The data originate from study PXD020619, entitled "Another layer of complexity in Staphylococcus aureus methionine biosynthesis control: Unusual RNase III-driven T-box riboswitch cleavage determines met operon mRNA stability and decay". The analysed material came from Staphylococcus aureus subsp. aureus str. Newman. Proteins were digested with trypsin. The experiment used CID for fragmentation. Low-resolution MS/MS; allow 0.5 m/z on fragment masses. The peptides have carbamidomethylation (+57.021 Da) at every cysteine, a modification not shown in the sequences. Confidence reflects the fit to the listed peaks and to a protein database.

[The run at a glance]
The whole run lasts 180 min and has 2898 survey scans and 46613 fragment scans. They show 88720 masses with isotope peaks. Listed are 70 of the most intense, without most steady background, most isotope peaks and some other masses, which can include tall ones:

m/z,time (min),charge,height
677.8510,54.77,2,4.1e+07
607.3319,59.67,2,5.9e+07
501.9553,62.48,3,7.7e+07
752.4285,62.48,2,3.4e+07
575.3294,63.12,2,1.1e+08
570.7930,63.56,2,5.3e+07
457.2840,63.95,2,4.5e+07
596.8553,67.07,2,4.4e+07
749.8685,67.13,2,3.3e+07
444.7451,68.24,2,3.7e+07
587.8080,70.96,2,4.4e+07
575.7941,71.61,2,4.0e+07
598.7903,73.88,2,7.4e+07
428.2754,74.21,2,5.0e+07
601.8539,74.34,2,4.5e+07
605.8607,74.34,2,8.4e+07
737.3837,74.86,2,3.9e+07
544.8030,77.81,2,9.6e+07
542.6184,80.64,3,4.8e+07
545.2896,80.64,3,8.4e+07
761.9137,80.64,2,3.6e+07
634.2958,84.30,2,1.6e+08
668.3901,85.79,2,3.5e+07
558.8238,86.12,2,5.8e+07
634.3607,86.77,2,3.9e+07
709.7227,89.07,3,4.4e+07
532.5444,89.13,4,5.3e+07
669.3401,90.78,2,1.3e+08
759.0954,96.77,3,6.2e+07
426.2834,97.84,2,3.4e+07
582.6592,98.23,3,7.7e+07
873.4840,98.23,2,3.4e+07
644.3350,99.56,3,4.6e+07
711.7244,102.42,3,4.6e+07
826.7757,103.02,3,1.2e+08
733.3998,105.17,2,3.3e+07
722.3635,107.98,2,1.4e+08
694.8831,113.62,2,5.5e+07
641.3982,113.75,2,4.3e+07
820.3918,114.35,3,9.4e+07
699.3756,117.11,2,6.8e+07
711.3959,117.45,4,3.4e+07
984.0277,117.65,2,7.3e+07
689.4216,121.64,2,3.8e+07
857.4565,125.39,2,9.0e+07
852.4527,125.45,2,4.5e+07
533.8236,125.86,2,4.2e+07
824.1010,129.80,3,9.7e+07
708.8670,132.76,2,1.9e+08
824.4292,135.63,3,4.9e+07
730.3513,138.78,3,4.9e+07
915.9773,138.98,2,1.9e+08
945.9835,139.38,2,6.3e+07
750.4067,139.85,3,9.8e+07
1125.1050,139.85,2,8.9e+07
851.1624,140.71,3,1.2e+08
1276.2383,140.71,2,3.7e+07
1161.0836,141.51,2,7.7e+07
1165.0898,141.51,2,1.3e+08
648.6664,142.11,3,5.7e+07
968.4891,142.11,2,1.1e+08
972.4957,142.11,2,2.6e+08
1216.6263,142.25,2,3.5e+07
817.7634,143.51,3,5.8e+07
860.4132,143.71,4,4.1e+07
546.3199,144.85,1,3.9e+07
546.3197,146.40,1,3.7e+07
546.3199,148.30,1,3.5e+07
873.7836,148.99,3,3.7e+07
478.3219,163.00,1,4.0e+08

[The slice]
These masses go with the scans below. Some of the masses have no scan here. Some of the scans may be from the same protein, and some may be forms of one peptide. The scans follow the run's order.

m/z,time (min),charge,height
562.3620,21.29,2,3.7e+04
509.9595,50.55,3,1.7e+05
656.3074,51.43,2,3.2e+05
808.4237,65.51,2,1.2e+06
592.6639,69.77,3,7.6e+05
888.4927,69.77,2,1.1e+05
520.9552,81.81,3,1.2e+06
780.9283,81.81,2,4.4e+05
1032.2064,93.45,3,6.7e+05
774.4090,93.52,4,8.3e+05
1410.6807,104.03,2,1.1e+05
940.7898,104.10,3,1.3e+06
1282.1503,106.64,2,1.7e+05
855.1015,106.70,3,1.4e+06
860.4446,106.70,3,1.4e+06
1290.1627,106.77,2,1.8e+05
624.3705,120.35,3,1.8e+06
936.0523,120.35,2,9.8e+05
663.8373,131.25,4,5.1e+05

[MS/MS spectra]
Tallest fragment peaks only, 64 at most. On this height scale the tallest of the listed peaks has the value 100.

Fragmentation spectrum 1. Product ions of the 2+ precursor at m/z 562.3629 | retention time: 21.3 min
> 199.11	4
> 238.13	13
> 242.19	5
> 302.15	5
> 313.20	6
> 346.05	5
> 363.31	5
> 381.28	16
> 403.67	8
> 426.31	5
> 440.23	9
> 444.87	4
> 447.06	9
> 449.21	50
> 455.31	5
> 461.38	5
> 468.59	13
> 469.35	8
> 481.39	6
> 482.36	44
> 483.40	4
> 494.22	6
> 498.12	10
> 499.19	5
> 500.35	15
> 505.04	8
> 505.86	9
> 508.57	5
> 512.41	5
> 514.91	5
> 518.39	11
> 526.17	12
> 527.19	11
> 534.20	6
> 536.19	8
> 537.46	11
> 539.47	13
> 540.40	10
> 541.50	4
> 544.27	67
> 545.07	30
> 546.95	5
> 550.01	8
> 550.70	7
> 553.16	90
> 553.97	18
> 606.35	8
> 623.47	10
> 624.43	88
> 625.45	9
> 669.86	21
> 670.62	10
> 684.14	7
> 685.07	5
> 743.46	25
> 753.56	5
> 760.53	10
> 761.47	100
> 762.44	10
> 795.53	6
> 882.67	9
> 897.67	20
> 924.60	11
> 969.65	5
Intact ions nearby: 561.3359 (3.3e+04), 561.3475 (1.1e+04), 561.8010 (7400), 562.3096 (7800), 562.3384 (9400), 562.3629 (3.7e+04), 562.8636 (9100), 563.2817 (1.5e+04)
Peak identities: y2 (242.19), y3 (313.20), b3 (363.31), y7++ (381.28), y4 (426.31), y8++ (449.21), b4-H2O (482.36), b4 (500.35), y9++ (505.86), precursor-H2O++ (553.16), y6-H2O (606.35), y6 (624.43), y6 13C (625.45), y7-H2O (743.46), y7 (761.47), y7 13C (762.44), b8 (882.67), y8 (897.67), b9 (969.65)
Candidate: LLK(+8)HPTIASK(+8)
Confidence in the match: very strong

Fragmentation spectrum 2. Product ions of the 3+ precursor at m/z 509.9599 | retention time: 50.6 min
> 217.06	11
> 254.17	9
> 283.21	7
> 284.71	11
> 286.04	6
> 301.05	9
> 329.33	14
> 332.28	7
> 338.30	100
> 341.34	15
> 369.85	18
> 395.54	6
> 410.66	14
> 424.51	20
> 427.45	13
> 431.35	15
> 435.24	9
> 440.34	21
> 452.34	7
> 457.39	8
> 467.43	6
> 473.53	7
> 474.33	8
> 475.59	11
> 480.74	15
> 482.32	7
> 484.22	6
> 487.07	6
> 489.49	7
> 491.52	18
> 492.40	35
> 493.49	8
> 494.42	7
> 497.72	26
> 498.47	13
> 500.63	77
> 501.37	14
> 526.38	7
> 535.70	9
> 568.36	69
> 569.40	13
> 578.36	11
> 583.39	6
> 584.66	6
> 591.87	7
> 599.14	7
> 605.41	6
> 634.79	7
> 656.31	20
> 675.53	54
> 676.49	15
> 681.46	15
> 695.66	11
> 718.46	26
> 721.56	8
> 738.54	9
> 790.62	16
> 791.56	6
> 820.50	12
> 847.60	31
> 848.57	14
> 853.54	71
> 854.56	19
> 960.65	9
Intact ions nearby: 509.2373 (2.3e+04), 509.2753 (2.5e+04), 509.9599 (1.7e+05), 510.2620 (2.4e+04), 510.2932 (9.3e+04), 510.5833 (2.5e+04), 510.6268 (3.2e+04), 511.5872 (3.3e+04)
Peak identities: b2 (254.17), b5++ (284.71), y3 (332.28), y6++ (338.30), b3 or b6++ (341.34), b7++ (369.85), y8++ (424.51), b8++ (427.45), y4 (431.35), b4 (440.34), y9++ (480.74), b5 (568.36), b5 13C (569.40), y5 (578.36), b11++ (599.14), y6 (675.53), y6 13C (676.49), b6 (681.46), b7 (738.54), y7 (790.62), y7 13C (791.56), y8 (847.60), y8 13C (848.57), b8 (853.54), b8 13C (854.56), y9 (960.65)
Candidate: RPSVQIGDPFVGKK
Confidence in the match: very strong

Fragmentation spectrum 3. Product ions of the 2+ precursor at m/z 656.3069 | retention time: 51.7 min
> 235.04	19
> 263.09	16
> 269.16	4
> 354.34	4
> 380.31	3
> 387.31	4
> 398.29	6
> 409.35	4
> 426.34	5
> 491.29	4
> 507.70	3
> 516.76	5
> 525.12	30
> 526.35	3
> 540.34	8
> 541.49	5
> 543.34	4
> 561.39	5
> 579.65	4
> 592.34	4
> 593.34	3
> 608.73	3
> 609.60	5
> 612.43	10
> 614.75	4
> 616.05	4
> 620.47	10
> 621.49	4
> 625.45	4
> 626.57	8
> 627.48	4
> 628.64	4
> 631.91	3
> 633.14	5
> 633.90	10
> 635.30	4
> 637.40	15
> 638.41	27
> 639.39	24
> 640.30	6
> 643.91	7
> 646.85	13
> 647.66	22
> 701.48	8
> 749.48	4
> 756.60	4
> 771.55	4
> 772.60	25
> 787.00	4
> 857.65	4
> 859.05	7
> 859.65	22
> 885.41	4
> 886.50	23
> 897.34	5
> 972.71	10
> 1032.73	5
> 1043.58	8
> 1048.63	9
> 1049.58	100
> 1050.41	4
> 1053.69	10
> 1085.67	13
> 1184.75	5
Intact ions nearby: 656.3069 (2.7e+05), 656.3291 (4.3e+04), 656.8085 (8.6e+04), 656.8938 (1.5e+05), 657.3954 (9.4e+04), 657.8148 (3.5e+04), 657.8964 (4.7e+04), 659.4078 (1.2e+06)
Peak identities: b2 (263.09), y3 (269.16), y4-H2O (380.31), b3 (426.34), y9++ (525.12), b4 (540.34), y5-H2O (543.34), y5 (561.39), b5-NH3 (637.40), precursor-H2O++ (647.66), y7 (772.60), y8 (886.50), b8 (1043.58), y9 (1049.58), y9 13C (1050.41)
Candidate: YVYNNPYEGGK(+8)
Confidence in the match: very strong

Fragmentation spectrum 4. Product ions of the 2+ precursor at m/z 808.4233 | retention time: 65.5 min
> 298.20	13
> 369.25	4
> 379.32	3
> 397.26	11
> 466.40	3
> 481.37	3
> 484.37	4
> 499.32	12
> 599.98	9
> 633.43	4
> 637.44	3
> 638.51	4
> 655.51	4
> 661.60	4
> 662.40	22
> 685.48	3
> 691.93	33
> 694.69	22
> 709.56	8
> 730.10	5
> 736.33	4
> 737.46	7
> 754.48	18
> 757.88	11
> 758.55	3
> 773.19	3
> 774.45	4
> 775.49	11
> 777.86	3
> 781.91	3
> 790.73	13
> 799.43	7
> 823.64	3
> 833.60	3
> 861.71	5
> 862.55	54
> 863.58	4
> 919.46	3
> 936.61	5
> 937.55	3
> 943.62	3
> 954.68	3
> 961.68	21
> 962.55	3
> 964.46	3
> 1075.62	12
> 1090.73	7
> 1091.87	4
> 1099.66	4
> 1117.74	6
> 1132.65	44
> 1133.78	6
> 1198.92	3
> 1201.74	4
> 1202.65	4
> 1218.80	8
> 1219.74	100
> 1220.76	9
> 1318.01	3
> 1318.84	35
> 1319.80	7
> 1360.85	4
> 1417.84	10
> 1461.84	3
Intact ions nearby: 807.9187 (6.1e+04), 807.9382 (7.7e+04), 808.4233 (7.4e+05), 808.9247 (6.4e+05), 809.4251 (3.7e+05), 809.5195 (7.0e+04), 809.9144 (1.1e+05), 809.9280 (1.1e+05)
Peak identities: b3 (298.20), a4 (369.25), b4-H2O (379.32), b4 (397.26), b5-H2O (466.40), b5 (484.37), y4 (499.32), b7-H2O (637.44), b7-NH3 (638.51), b7 (655.51), y5 (662.40), y13++ (709.56), b8-NH3 (737.46), b8 (754.48), y14++ (757.88), y6 (775.49), b9-H2O (823.64), y7 (862.55), y7 13C (863.58), b10-H2O (936.61), y8-H2O (943.62), b10 (954.68), y8 (961.68), y8 13C (962.55), y9 (1075.62), b11-H2O (1099.66), b11 (1117.74), y10 (1132.65), y10 13C (1133.78), y11-H2O (1201.74), y11 (1219.74), y11 13C (1220.76), y12 (1318.84), y12 13C (1319.80), b13 (1360.85), y13 (1417.84), b14 (1461.84)
Candidate: TPVVSGNVSLYNETK(+8)
Confidence in the match: very strong

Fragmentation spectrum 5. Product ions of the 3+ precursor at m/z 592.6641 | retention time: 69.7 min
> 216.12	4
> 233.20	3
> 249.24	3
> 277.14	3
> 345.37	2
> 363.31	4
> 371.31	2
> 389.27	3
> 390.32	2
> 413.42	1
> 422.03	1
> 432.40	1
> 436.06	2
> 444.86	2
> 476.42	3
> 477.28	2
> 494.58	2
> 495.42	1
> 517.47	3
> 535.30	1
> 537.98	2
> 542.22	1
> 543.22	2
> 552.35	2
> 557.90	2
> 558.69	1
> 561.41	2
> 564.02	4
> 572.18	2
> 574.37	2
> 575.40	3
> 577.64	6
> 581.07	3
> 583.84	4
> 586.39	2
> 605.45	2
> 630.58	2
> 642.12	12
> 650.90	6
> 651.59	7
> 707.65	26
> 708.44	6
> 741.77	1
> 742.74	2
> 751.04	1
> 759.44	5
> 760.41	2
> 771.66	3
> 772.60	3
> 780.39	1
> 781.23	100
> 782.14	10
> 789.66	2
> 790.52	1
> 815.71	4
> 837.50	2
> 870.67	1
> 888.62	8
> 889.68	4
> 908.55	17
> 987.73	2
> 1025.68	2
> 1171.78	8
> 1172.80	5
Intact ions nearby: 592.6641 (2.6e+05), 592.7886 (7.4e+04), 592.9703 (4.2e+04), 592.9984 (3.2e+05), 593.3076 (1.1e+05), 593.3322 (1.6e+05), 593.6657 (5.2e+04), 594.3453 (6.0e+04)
Peak identities: b2 (216.12), b3 (363.31), y3-H2O (371.31), y3 (389.27), b4 (476.42), y4 (517.47), b5 (605.45), y11-H2O++ (642.12), y11++ (650.90), y12++ (707.65), y6 (759.44), y6 13C (760.41), y13++ (781.23), b14++ (815.71), y8 (987.73), y10 (1171.78), y10 13C (1172.80)
Candidate: SKFIEPSVEEIKLEK
Confidence in the match: very strong

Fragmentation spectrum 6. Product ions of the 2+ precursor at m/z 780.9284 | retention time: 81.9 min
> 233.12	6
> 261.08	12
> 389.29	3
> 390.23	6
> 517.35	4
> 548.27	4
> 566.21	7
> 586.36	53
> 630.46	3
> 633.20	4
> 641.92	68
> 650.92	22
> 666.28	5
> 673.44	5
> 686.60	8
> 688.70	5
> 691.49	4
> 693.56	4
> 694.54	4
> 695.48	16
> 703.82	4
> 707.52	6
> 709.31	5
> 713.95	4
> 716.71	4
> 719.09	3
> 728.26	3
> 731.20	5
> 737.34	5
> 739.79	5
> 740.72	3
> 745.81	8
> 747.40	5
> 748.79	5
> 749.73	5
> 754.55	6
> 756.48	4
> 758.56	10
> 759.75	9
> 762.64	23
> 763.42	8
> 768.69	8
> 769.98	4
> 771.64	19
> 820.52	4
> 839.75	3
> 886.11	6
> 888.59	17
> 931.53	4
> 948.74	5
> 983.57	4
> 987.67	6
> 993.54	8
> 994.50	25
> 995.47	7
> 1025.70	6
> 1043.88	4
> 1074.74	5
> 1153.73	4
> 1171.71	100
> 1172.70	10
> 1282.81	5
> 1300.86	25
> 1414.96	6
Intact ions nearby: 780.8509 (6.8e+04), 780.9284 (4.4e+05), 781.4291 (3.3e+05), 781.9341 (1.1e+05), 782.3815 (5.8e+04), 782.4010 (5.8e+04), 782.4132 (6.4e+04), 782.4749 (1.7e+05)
Against scan 5, this peptide measures about 215.13 Da lighter. Recurring here: that scan's y3, y4, y8, y10, y11++ and y12++. Shifted by that mass: scan 5's b4 to 261.08 (b2 here), b5 to 390.23 (b3 here).
Peak identities: b2 (261.08), y3 (389.29), b3 (390.23), y4 (517.35), y10++ (586.36), y5 (630.46), y11-H2O++ (641.92), y11++ (650.92), b6 (673.44), y12++ (707.52), y7 (888.59), b8 (931.53), y8 (987.67), y9 (1074.74), y10-H2O (1153.73), y10 (1171.71), b10 (1172.70), y11-H2O (1282.81), y11 (1300.86), b12 (1414.96)
Candidate: FIEPSVEEIKLEK
Confidence in the match: very strong

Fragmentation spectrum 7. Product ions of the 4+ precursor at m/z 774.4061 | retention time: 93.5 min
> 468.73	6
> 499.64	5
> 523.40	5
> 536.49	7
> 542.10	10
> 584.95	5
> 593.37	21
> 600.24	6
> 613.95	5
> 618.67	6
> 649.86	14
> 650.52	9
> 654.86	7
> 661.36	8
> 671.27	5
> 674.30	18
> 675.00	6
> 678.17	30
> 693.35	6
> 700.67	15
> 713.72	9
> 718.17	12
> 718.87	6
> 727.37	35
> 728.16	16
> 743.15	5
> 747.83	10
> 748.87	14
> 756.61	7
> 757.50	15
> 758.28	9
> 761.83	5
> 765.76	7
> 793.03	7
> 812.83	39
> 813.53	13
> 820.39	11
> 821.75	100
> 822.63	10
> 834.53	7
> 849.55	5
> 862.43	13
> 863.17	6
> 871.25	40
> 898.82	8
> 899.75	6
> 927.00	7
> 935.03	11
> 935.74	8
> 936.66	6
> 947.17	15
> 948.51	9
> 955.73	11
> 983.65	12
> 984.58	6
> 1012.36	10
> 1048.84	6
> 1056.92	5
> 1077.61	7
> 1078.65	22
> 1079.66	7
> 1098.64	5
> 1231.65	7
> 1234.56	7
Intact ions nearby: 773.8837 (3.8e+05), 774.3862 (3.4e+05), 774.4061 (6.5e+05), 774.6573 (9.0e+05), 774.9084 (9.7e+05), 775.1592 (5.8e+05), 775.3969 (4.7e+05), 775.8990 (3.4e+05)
Peak identities: y11++ (593.37), y12++ (649.86), b5-H2O (674.30), b10++ (678.17), y13++ (700.67), b11++ (727.37), y14++ (757.50), y15++ (793.03), y16-H2O++ or y16-NH3++ (812.83), b6 (820.39), y16++ (821.75), y17++ (871.25), y18++ (935.03), b16++ (955.73), b17++ (1012.36), b8 (1098.64)
Candidate: HYLYDQYDQQVGANTIIK(+8)PGLQASVVR(+10)
Confidence in the match: very strong

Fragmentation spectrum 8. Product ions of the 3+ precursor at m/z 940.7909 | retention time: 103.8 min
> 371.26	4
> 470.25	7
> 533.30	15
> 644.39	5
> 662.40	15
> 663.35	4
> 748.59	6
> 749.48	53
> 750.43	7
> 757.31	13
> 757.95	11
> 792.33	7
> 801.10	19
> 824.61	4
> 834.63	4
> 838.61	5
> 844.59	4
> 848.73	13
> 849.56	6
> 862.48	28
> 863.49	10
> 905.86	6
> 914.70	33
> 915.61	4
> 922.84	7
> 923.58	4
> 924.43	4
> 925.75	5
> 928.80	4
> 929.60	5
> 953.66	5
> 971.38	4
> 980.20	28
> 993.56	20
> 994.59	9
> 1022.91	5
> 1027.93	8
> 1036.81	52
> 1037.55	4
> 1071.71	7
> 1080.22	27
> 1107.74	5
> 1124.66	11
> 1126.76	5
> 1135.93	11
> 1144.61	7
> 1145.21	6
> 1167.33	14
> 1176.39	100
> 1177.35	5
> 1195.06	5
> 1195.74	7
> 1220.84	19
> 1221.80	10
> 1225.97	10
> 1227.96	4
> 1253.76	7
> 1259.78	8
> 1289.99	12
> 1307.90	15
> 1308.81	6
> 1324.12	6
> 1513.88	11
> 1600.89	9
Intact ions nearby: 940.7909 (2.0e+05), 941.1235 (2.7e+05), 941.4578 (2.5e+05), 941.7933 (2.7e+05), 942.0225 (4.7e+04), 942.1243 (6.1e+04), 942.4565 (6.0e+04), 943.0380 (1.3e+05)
Peak identities: b3 (371.26), b4 (470.25), y4 (533.30), y5-H2O (644.39), y5 (662.40), y5 13C (663.35), y12-H2O++ (748.59), y6 (749.48), y6 13C (750.43), y12++ (757.31), y13++ (801.10), b7 (824.61), y7-H2O (844.59), y14-H2O++ or b15++ (848.73), y7 (862.48), y7 13C (863.49), b16++ (914.70), b8 (953.66), b17++ (980.20), y8 (993.56), y8 13C (994.59), b18-H2O++ (1027.93), b18++ (1036.81), b19++ (1080.22), b10 (1107.74), y9 (1124.66), b20-H2O++ (1135.93), b20++ (1144.61), y20-H2O++ (1167.33), y20++ (1176.39), b11 (1220.84), b11 13C (1221.80), y21++ (1225.97), y10 (1253.76), y22++ (1289.99), b12 (1307.90), b12 13C (1308.81), y12 (1513.88), y13 (1600.89)
Candidate: LEQVPTREPGISPYEMMLSETQER
Confidence in the match: very strong

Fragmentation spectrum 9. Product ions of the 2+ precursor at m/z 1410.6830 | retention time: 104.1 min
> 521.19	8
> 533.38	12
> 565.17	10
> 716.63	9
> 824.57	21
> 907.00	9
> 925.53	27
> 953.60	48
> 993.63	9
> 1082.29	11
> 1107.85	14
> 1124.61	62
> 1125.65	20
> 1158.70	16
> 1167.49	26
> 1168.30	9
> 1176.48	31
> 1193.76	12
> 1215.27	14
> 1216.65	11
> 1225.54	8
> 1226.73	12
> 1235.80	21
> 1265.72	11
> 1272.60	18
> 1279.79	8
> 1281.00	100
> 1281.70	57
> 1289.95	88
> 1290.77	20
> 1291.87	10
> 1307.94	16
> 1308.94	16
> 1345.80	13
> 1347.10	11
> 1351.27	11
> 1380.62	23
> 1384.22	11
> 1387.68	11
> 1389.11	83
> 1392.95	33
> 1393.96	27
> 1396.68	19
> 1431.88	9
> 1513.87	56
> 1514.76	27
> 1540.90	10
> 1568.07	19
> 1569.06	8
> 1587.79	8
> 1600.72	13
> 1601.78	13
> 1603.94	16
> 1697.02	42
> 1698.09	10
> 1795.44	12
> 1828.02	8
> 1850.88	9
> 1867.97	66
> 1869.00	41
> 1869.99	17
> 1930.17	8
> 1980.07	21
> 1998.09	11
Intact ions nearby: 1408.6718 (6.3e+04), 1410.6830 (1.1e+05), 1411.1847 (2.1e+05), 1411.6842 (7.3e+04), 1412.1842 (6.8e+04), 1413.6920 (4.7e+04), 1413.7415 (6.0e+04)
Same neutral mass as scan 8, at another charge and at about the same time. The peaks in common include that scan's b12, y4, y8, y9, y12, y13, y20++ and y22++.
Peak identities: y4 (533.38), b7 (824.57), a8 or y16-H2O++ (925.53), b8 (953.60), y8 (993.63), y9 (1124.61), y9 13C (1125.65), y20++ (1176.48), a12 (1279.79), y22++ (1289.95), b12 (1307.94), b12 13C (1308.94), y12 (1513.87), y12 13C (1514.76), y13 (1600.72), y13 13C (1601.78), b15 (1697.02), b15 13C (1698.09), b16 (1828.02), y16 (1867.97), y16 13C (1869.00), y17-NH3 (1980.07)
Candidate: LEQVPTREPGISPYEMMLSETQER
Confidence in the match: very strong

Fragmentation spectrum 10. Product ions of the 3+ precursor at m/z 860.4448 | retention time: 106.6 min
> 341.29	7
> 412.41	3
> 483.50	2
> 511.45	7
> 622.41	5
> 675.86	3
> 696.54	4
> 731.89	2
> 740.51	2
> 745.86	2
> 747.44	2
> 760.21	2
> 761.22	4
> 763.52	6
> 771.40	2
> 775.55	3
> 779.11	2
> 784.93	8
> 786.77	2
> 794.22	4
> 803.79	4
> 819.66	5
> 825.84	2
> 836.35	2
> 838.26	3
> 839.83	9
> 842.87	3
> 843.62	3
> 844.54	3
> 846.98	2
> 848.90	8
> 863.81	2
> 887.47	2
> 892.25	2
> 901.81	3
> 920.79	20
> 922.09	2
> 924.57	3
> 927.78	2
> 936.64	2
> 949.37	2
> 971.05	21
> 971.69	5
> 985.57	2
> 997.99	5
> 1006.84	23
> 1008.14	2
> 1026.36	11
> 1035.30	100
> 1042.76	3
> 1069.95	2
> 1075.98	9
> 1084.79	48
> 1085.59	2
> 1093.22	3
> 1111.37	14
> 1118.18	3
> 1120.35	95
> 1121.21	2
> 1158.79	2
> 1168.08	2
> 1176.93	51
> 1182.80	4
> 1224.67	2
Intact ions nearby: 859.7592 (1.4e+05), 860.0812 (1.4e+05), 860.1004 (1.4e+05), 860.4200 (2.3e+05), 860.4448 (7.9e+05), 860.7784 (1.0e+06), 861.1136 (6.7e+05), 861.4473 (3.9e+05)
Peak identities: b3 (341.29), b4 (412.41), b7-NH3 (622.41), b14-H2O++ (675.86), y22+++ (784.93), y16++ (920.79), y17++ (971.05), y18++ (1006.84), y19-H2O++ or y19-NH3++ (1026.36), y19++ (1035.30), y20-NH3++ or y20-H2O++ (1075.98), y20++ (1084.79), y21-H2O++ or y21-NH3++ (1111.37), y21++ (1120.35), y22++ (1176.93)
Candidate: NLIAVGATPLAMTDCLNYGSPEK(+8)K(+8)
Confidence in the match: strong

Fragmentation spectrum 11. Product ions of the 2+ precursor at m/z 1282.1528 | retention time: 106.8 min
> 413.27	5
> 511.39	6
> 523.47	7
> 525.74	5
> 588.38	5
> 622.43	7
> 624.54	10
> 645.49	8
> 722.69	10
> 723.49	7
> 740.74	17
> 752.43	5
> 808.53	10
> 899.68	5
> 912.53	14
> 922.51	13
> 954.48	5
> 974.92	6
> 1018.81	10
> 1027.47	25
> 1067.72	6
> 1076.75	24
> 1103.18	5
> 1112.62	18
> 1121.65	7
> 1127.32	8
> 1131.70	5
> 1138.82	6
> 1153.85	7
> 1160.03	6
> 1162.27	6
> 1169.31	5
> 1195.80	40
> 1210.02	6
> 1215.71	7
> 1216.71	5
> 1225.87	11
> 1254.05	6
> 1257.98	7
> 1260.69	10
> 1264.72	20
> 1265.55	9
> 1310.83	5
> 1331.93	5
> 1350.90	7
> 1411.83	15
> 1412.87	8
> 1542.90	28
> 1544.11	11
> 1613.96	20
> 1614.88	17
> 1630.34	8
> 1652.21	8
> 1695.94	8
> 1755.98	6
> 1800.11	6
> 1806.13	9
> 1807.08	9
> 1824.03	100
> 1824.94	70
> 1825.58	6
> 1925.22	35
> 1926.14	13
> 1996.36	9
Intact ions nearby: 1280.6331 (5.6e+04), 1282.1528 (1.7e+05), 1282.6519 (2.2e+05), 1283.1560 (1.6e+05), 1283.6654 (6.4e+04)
Against scan 10, the neutral mass is about 16.02 Da lighter. Shifted by that mass, divided by the ion's charge: scan 10's y16++ to 912.53, y19++ to 1027.47, y20++ to 1076.75.
Peak identities: b5 (511.39), y5 (588.38), b7-NH3 (622.43), y6 (645.49), b8-H2O (722.69), b8 (740.74), y7 (808.53), y16++ (912.53), y8 (922.51), y19++ (1027.47), y20-H2O++ (1067.72), y20++ (1076.75), y21-H2O++ (1103.18), y10 (1195.80), b13 (1254.05), y11 (1310.83), b14-H2O (1350.90), y12 (1411.83), y12 13C (1412.87), y13 (1542.90), y14 (1613.96), y14 13C (1614.88), b17 (1755.98), y16-H2O (1806.13), y16 (1824.03), y16 13C (1824.94), y17 (1925.22), y17 13C (1926.14)
Candidate: NLIAVGATPLAMTDCLNYGSPEKK
Confidence in the match: very strong

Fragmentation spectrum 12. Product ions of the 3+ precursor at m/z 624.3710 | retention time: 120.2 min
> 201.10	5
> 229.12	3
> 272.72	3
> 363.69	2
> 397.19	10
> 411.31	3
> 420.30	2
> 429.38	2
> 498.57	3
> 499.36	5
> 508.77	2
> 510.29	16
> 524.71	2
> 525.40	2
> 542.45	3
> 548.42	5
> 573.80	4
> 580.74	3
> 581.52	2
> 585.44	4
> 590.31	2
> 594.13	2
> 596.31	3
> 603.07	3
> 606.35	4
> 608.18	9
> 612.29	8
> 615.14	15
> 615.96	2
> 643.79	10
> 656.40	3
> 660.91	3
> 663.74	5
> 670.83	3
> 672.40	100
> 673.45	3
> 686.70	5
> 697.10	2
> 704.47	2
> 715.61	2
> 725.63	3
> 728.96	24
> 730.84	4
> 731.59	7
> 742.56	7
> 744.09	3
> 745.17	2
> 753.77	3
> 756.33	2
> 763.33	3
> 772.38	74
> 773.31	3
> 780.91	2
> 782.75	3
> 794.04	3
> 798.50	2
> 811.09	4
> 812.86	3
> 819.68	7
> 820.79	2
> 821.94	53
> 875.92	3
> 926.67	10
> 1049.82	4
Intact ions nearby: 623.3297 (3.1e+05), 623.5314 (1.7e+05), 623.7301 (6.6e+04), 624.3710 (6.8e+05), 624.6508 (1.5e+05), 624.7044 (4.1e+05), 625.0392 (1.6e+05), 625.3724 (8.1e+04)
Peak identities: b2 (229.12), b4-H2O (397.19), y4 (499.36), b5-H2O (510.29), y9++ (525.40), b6 (585.44), y10++ (608.18), y5 (612.29), y11++ (643.79), b7 (656.40), y12++ (672.40), y6 (725.63), y13++ (728.96), b14++ (744.09), y14++ (772.38), y15++ (821.94), y9 (1049.82)
Candidate: DIVSIGAR(+10)PINLLNSLR(+10)
Confidence in the match: very strong

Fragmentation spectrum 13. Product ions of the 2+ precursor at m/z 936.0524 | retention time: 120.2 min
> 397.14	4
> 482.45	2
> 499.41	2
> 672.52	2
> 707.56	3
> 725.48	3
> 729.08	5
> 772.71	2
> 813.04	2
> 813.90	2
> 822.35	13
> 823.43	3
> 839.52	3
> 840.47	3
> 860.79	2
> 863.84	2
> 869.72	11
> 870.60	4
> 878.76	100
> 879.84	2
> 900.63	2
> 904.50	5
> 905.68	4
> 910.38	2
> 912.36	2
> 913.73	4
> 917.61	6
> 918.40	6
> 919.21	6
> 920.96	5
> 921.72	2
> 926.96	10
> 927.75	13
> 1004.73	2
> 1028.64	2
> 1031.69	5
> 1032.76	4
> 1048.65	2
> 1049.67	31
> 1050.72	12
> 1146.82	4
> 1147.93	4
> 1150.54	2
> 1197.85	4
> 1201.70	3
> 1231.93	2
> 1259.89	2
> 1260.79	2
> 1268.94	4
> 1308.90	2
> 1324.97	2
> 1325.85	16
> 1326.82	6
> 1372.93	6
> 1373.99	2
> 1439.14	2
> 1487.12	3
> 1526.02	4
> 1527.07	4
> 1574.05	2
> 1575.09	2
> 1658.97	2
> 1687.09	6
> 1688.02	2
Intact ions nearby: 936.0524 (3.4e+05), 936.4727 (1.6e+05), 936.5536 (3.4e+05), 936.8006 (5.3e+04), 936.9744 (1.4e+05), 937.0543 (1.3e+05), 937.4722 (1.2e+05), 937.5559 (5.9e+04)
The same neutral mass as scan 12, in a different charge state and at about the same time. Shared peaks include scan 12's y4, y6, y9, y13++ and y14++.
Peak identities: y4-NH3 (482.45), y4 (499.41), y6-H2O (707.56), y6 (725.48), y13++ (729.08), y14++ (772.71), y15++ or b8 (822.35), y7 (839.52), y16-H2O++ (869.72), y16++ (878.76), precursor-H2O++ (926.96), y9-H2O (1031.69), y9 (1049.67), y9 13C (1050.72), b11 (1146.82), b11 13C (1147.93), y10-H2O (1197.85), a12 (1231.93), b12 (1259.89), y11-H2O (1268.94), y12-H2O (1325.85), b13 (1372.93), b13 13C (1373.99), b14 (1487.12), y14-H2O (1526.02), b15 (1574.05), b15 13C (1575.09), b16 (1687.09), b16 13C (1688.02)
Candidate: DIVSIGAR(+10)PINLLNSLR(+10)
Confidence in the match: very strong

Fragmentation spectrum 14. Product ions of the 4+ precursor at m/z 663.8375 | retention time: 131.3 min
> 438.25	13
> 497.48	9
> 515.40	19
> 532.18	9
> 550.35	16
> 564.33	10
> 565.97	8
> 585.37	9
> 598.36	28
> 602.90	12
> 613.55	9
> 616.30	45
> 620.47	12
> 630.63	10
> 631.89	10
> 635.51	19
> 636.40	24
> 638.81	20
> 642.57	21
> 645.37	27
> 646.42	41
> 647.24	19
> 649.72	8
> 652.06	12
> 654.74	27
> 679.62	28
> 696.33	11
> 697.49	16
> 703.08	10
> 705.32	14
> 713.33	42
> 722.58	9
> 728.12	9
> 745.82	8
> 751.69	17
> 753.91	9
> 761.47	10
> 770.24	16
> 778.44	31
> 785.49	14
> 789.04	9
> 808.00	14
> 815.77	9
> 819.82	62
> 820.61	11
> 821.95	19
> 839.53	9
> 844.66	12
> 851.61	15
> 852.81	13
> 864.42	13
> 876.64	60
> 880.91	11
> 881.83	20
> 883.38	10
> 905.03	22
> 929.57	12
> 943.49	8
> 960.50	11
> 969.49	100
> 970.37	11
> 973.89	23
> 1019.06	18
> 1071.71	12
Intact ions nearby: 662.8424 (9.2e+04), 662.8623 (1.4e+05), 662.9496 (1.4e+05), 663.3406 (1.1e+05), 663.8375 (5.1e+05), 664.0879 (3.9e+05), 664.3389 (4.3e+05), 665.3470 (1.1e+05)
Peak identities: y4 (515.40), y5 (616.30), b5 or y12++ (636.40), b14++ (819.82), y7 (844.66), b15++ (876.64), b16++ (905.03), b17++ (969.49), b18++ (1019.06)
Candidate: FLDLFDK(+8)HELDSAVIGEVTDTNR(+10)
Confidence in the match: very strong

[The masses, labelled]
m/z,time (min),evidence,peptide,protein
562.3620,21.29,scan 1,LLK(+8)HPTIASK(+8),purL
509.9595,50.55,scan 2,RPSVQIGDPFVGKK,purL
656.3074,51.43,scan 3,YVYNNPYEGGK(+8),purL
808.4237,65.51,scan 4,TPVVSGNVSLYNETK(+8),purL
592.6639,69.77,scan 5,SKFIEPSVEEIKLEK,purL
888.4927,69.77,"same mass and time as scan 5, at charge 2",SKFIEPSVEEIKLEK,purL
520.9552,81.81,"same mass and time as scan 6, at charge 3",FIEPSVEEIKLEK,purL
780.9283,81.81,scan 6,FIEPSVEEIKLEK,purL
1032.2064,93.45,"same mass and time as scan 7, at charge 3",HYLYDQYDQQVGANTIIK(+8)PGLQASVVR(+10),purL
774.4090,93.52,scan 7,HYLYDQYDQQVGANTIIK(+8)PGLQASVVR(+10),purL
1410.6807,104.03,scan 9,LEQVPTREPGISPYEMMLSETQER,purL
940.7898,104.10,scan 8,LEQVPTREPGISPYEMMLSETQER,purL
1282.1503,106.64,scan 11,NLIAVGATPLAMTDCLNYGSPEKK,purL
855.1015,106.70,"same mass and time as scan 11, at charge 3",NLIAVGATPLAMTDCLNYGSPEKK,purL
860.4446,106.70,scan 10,NLIAVGATPLAMTDCLNYGSPEK(+8)K(+8),purL
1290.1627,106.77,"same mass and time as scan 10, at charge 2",NLIAVGATPLAMTDCLNYGSPEK(+8)K(+8),purL
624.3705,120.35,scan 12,DIVSIGAR(+10)PINLLNSLR(+10),purL
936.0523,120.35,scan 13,DIVSIGAR(+10)PINLLNSLR(+10),purL
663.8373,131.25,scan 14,FLDLFDK(+8)HELDSAVIGEVTDTNR(+10),purL

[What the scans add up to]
- Scans 1, 2, 3, 4, 5, 6, 7, 8, 9, 10, 11, 12, 13 and 14: 11 peptides of Phosphoribosylformylglycinamidine synthase subunit PurL (purL, A6QFS7). These scans cover residues 2-16, 122-138, 241-254, 298-321, 334-356, 409-445, 463-473, 482-505 and 527-541 of its 729 residues.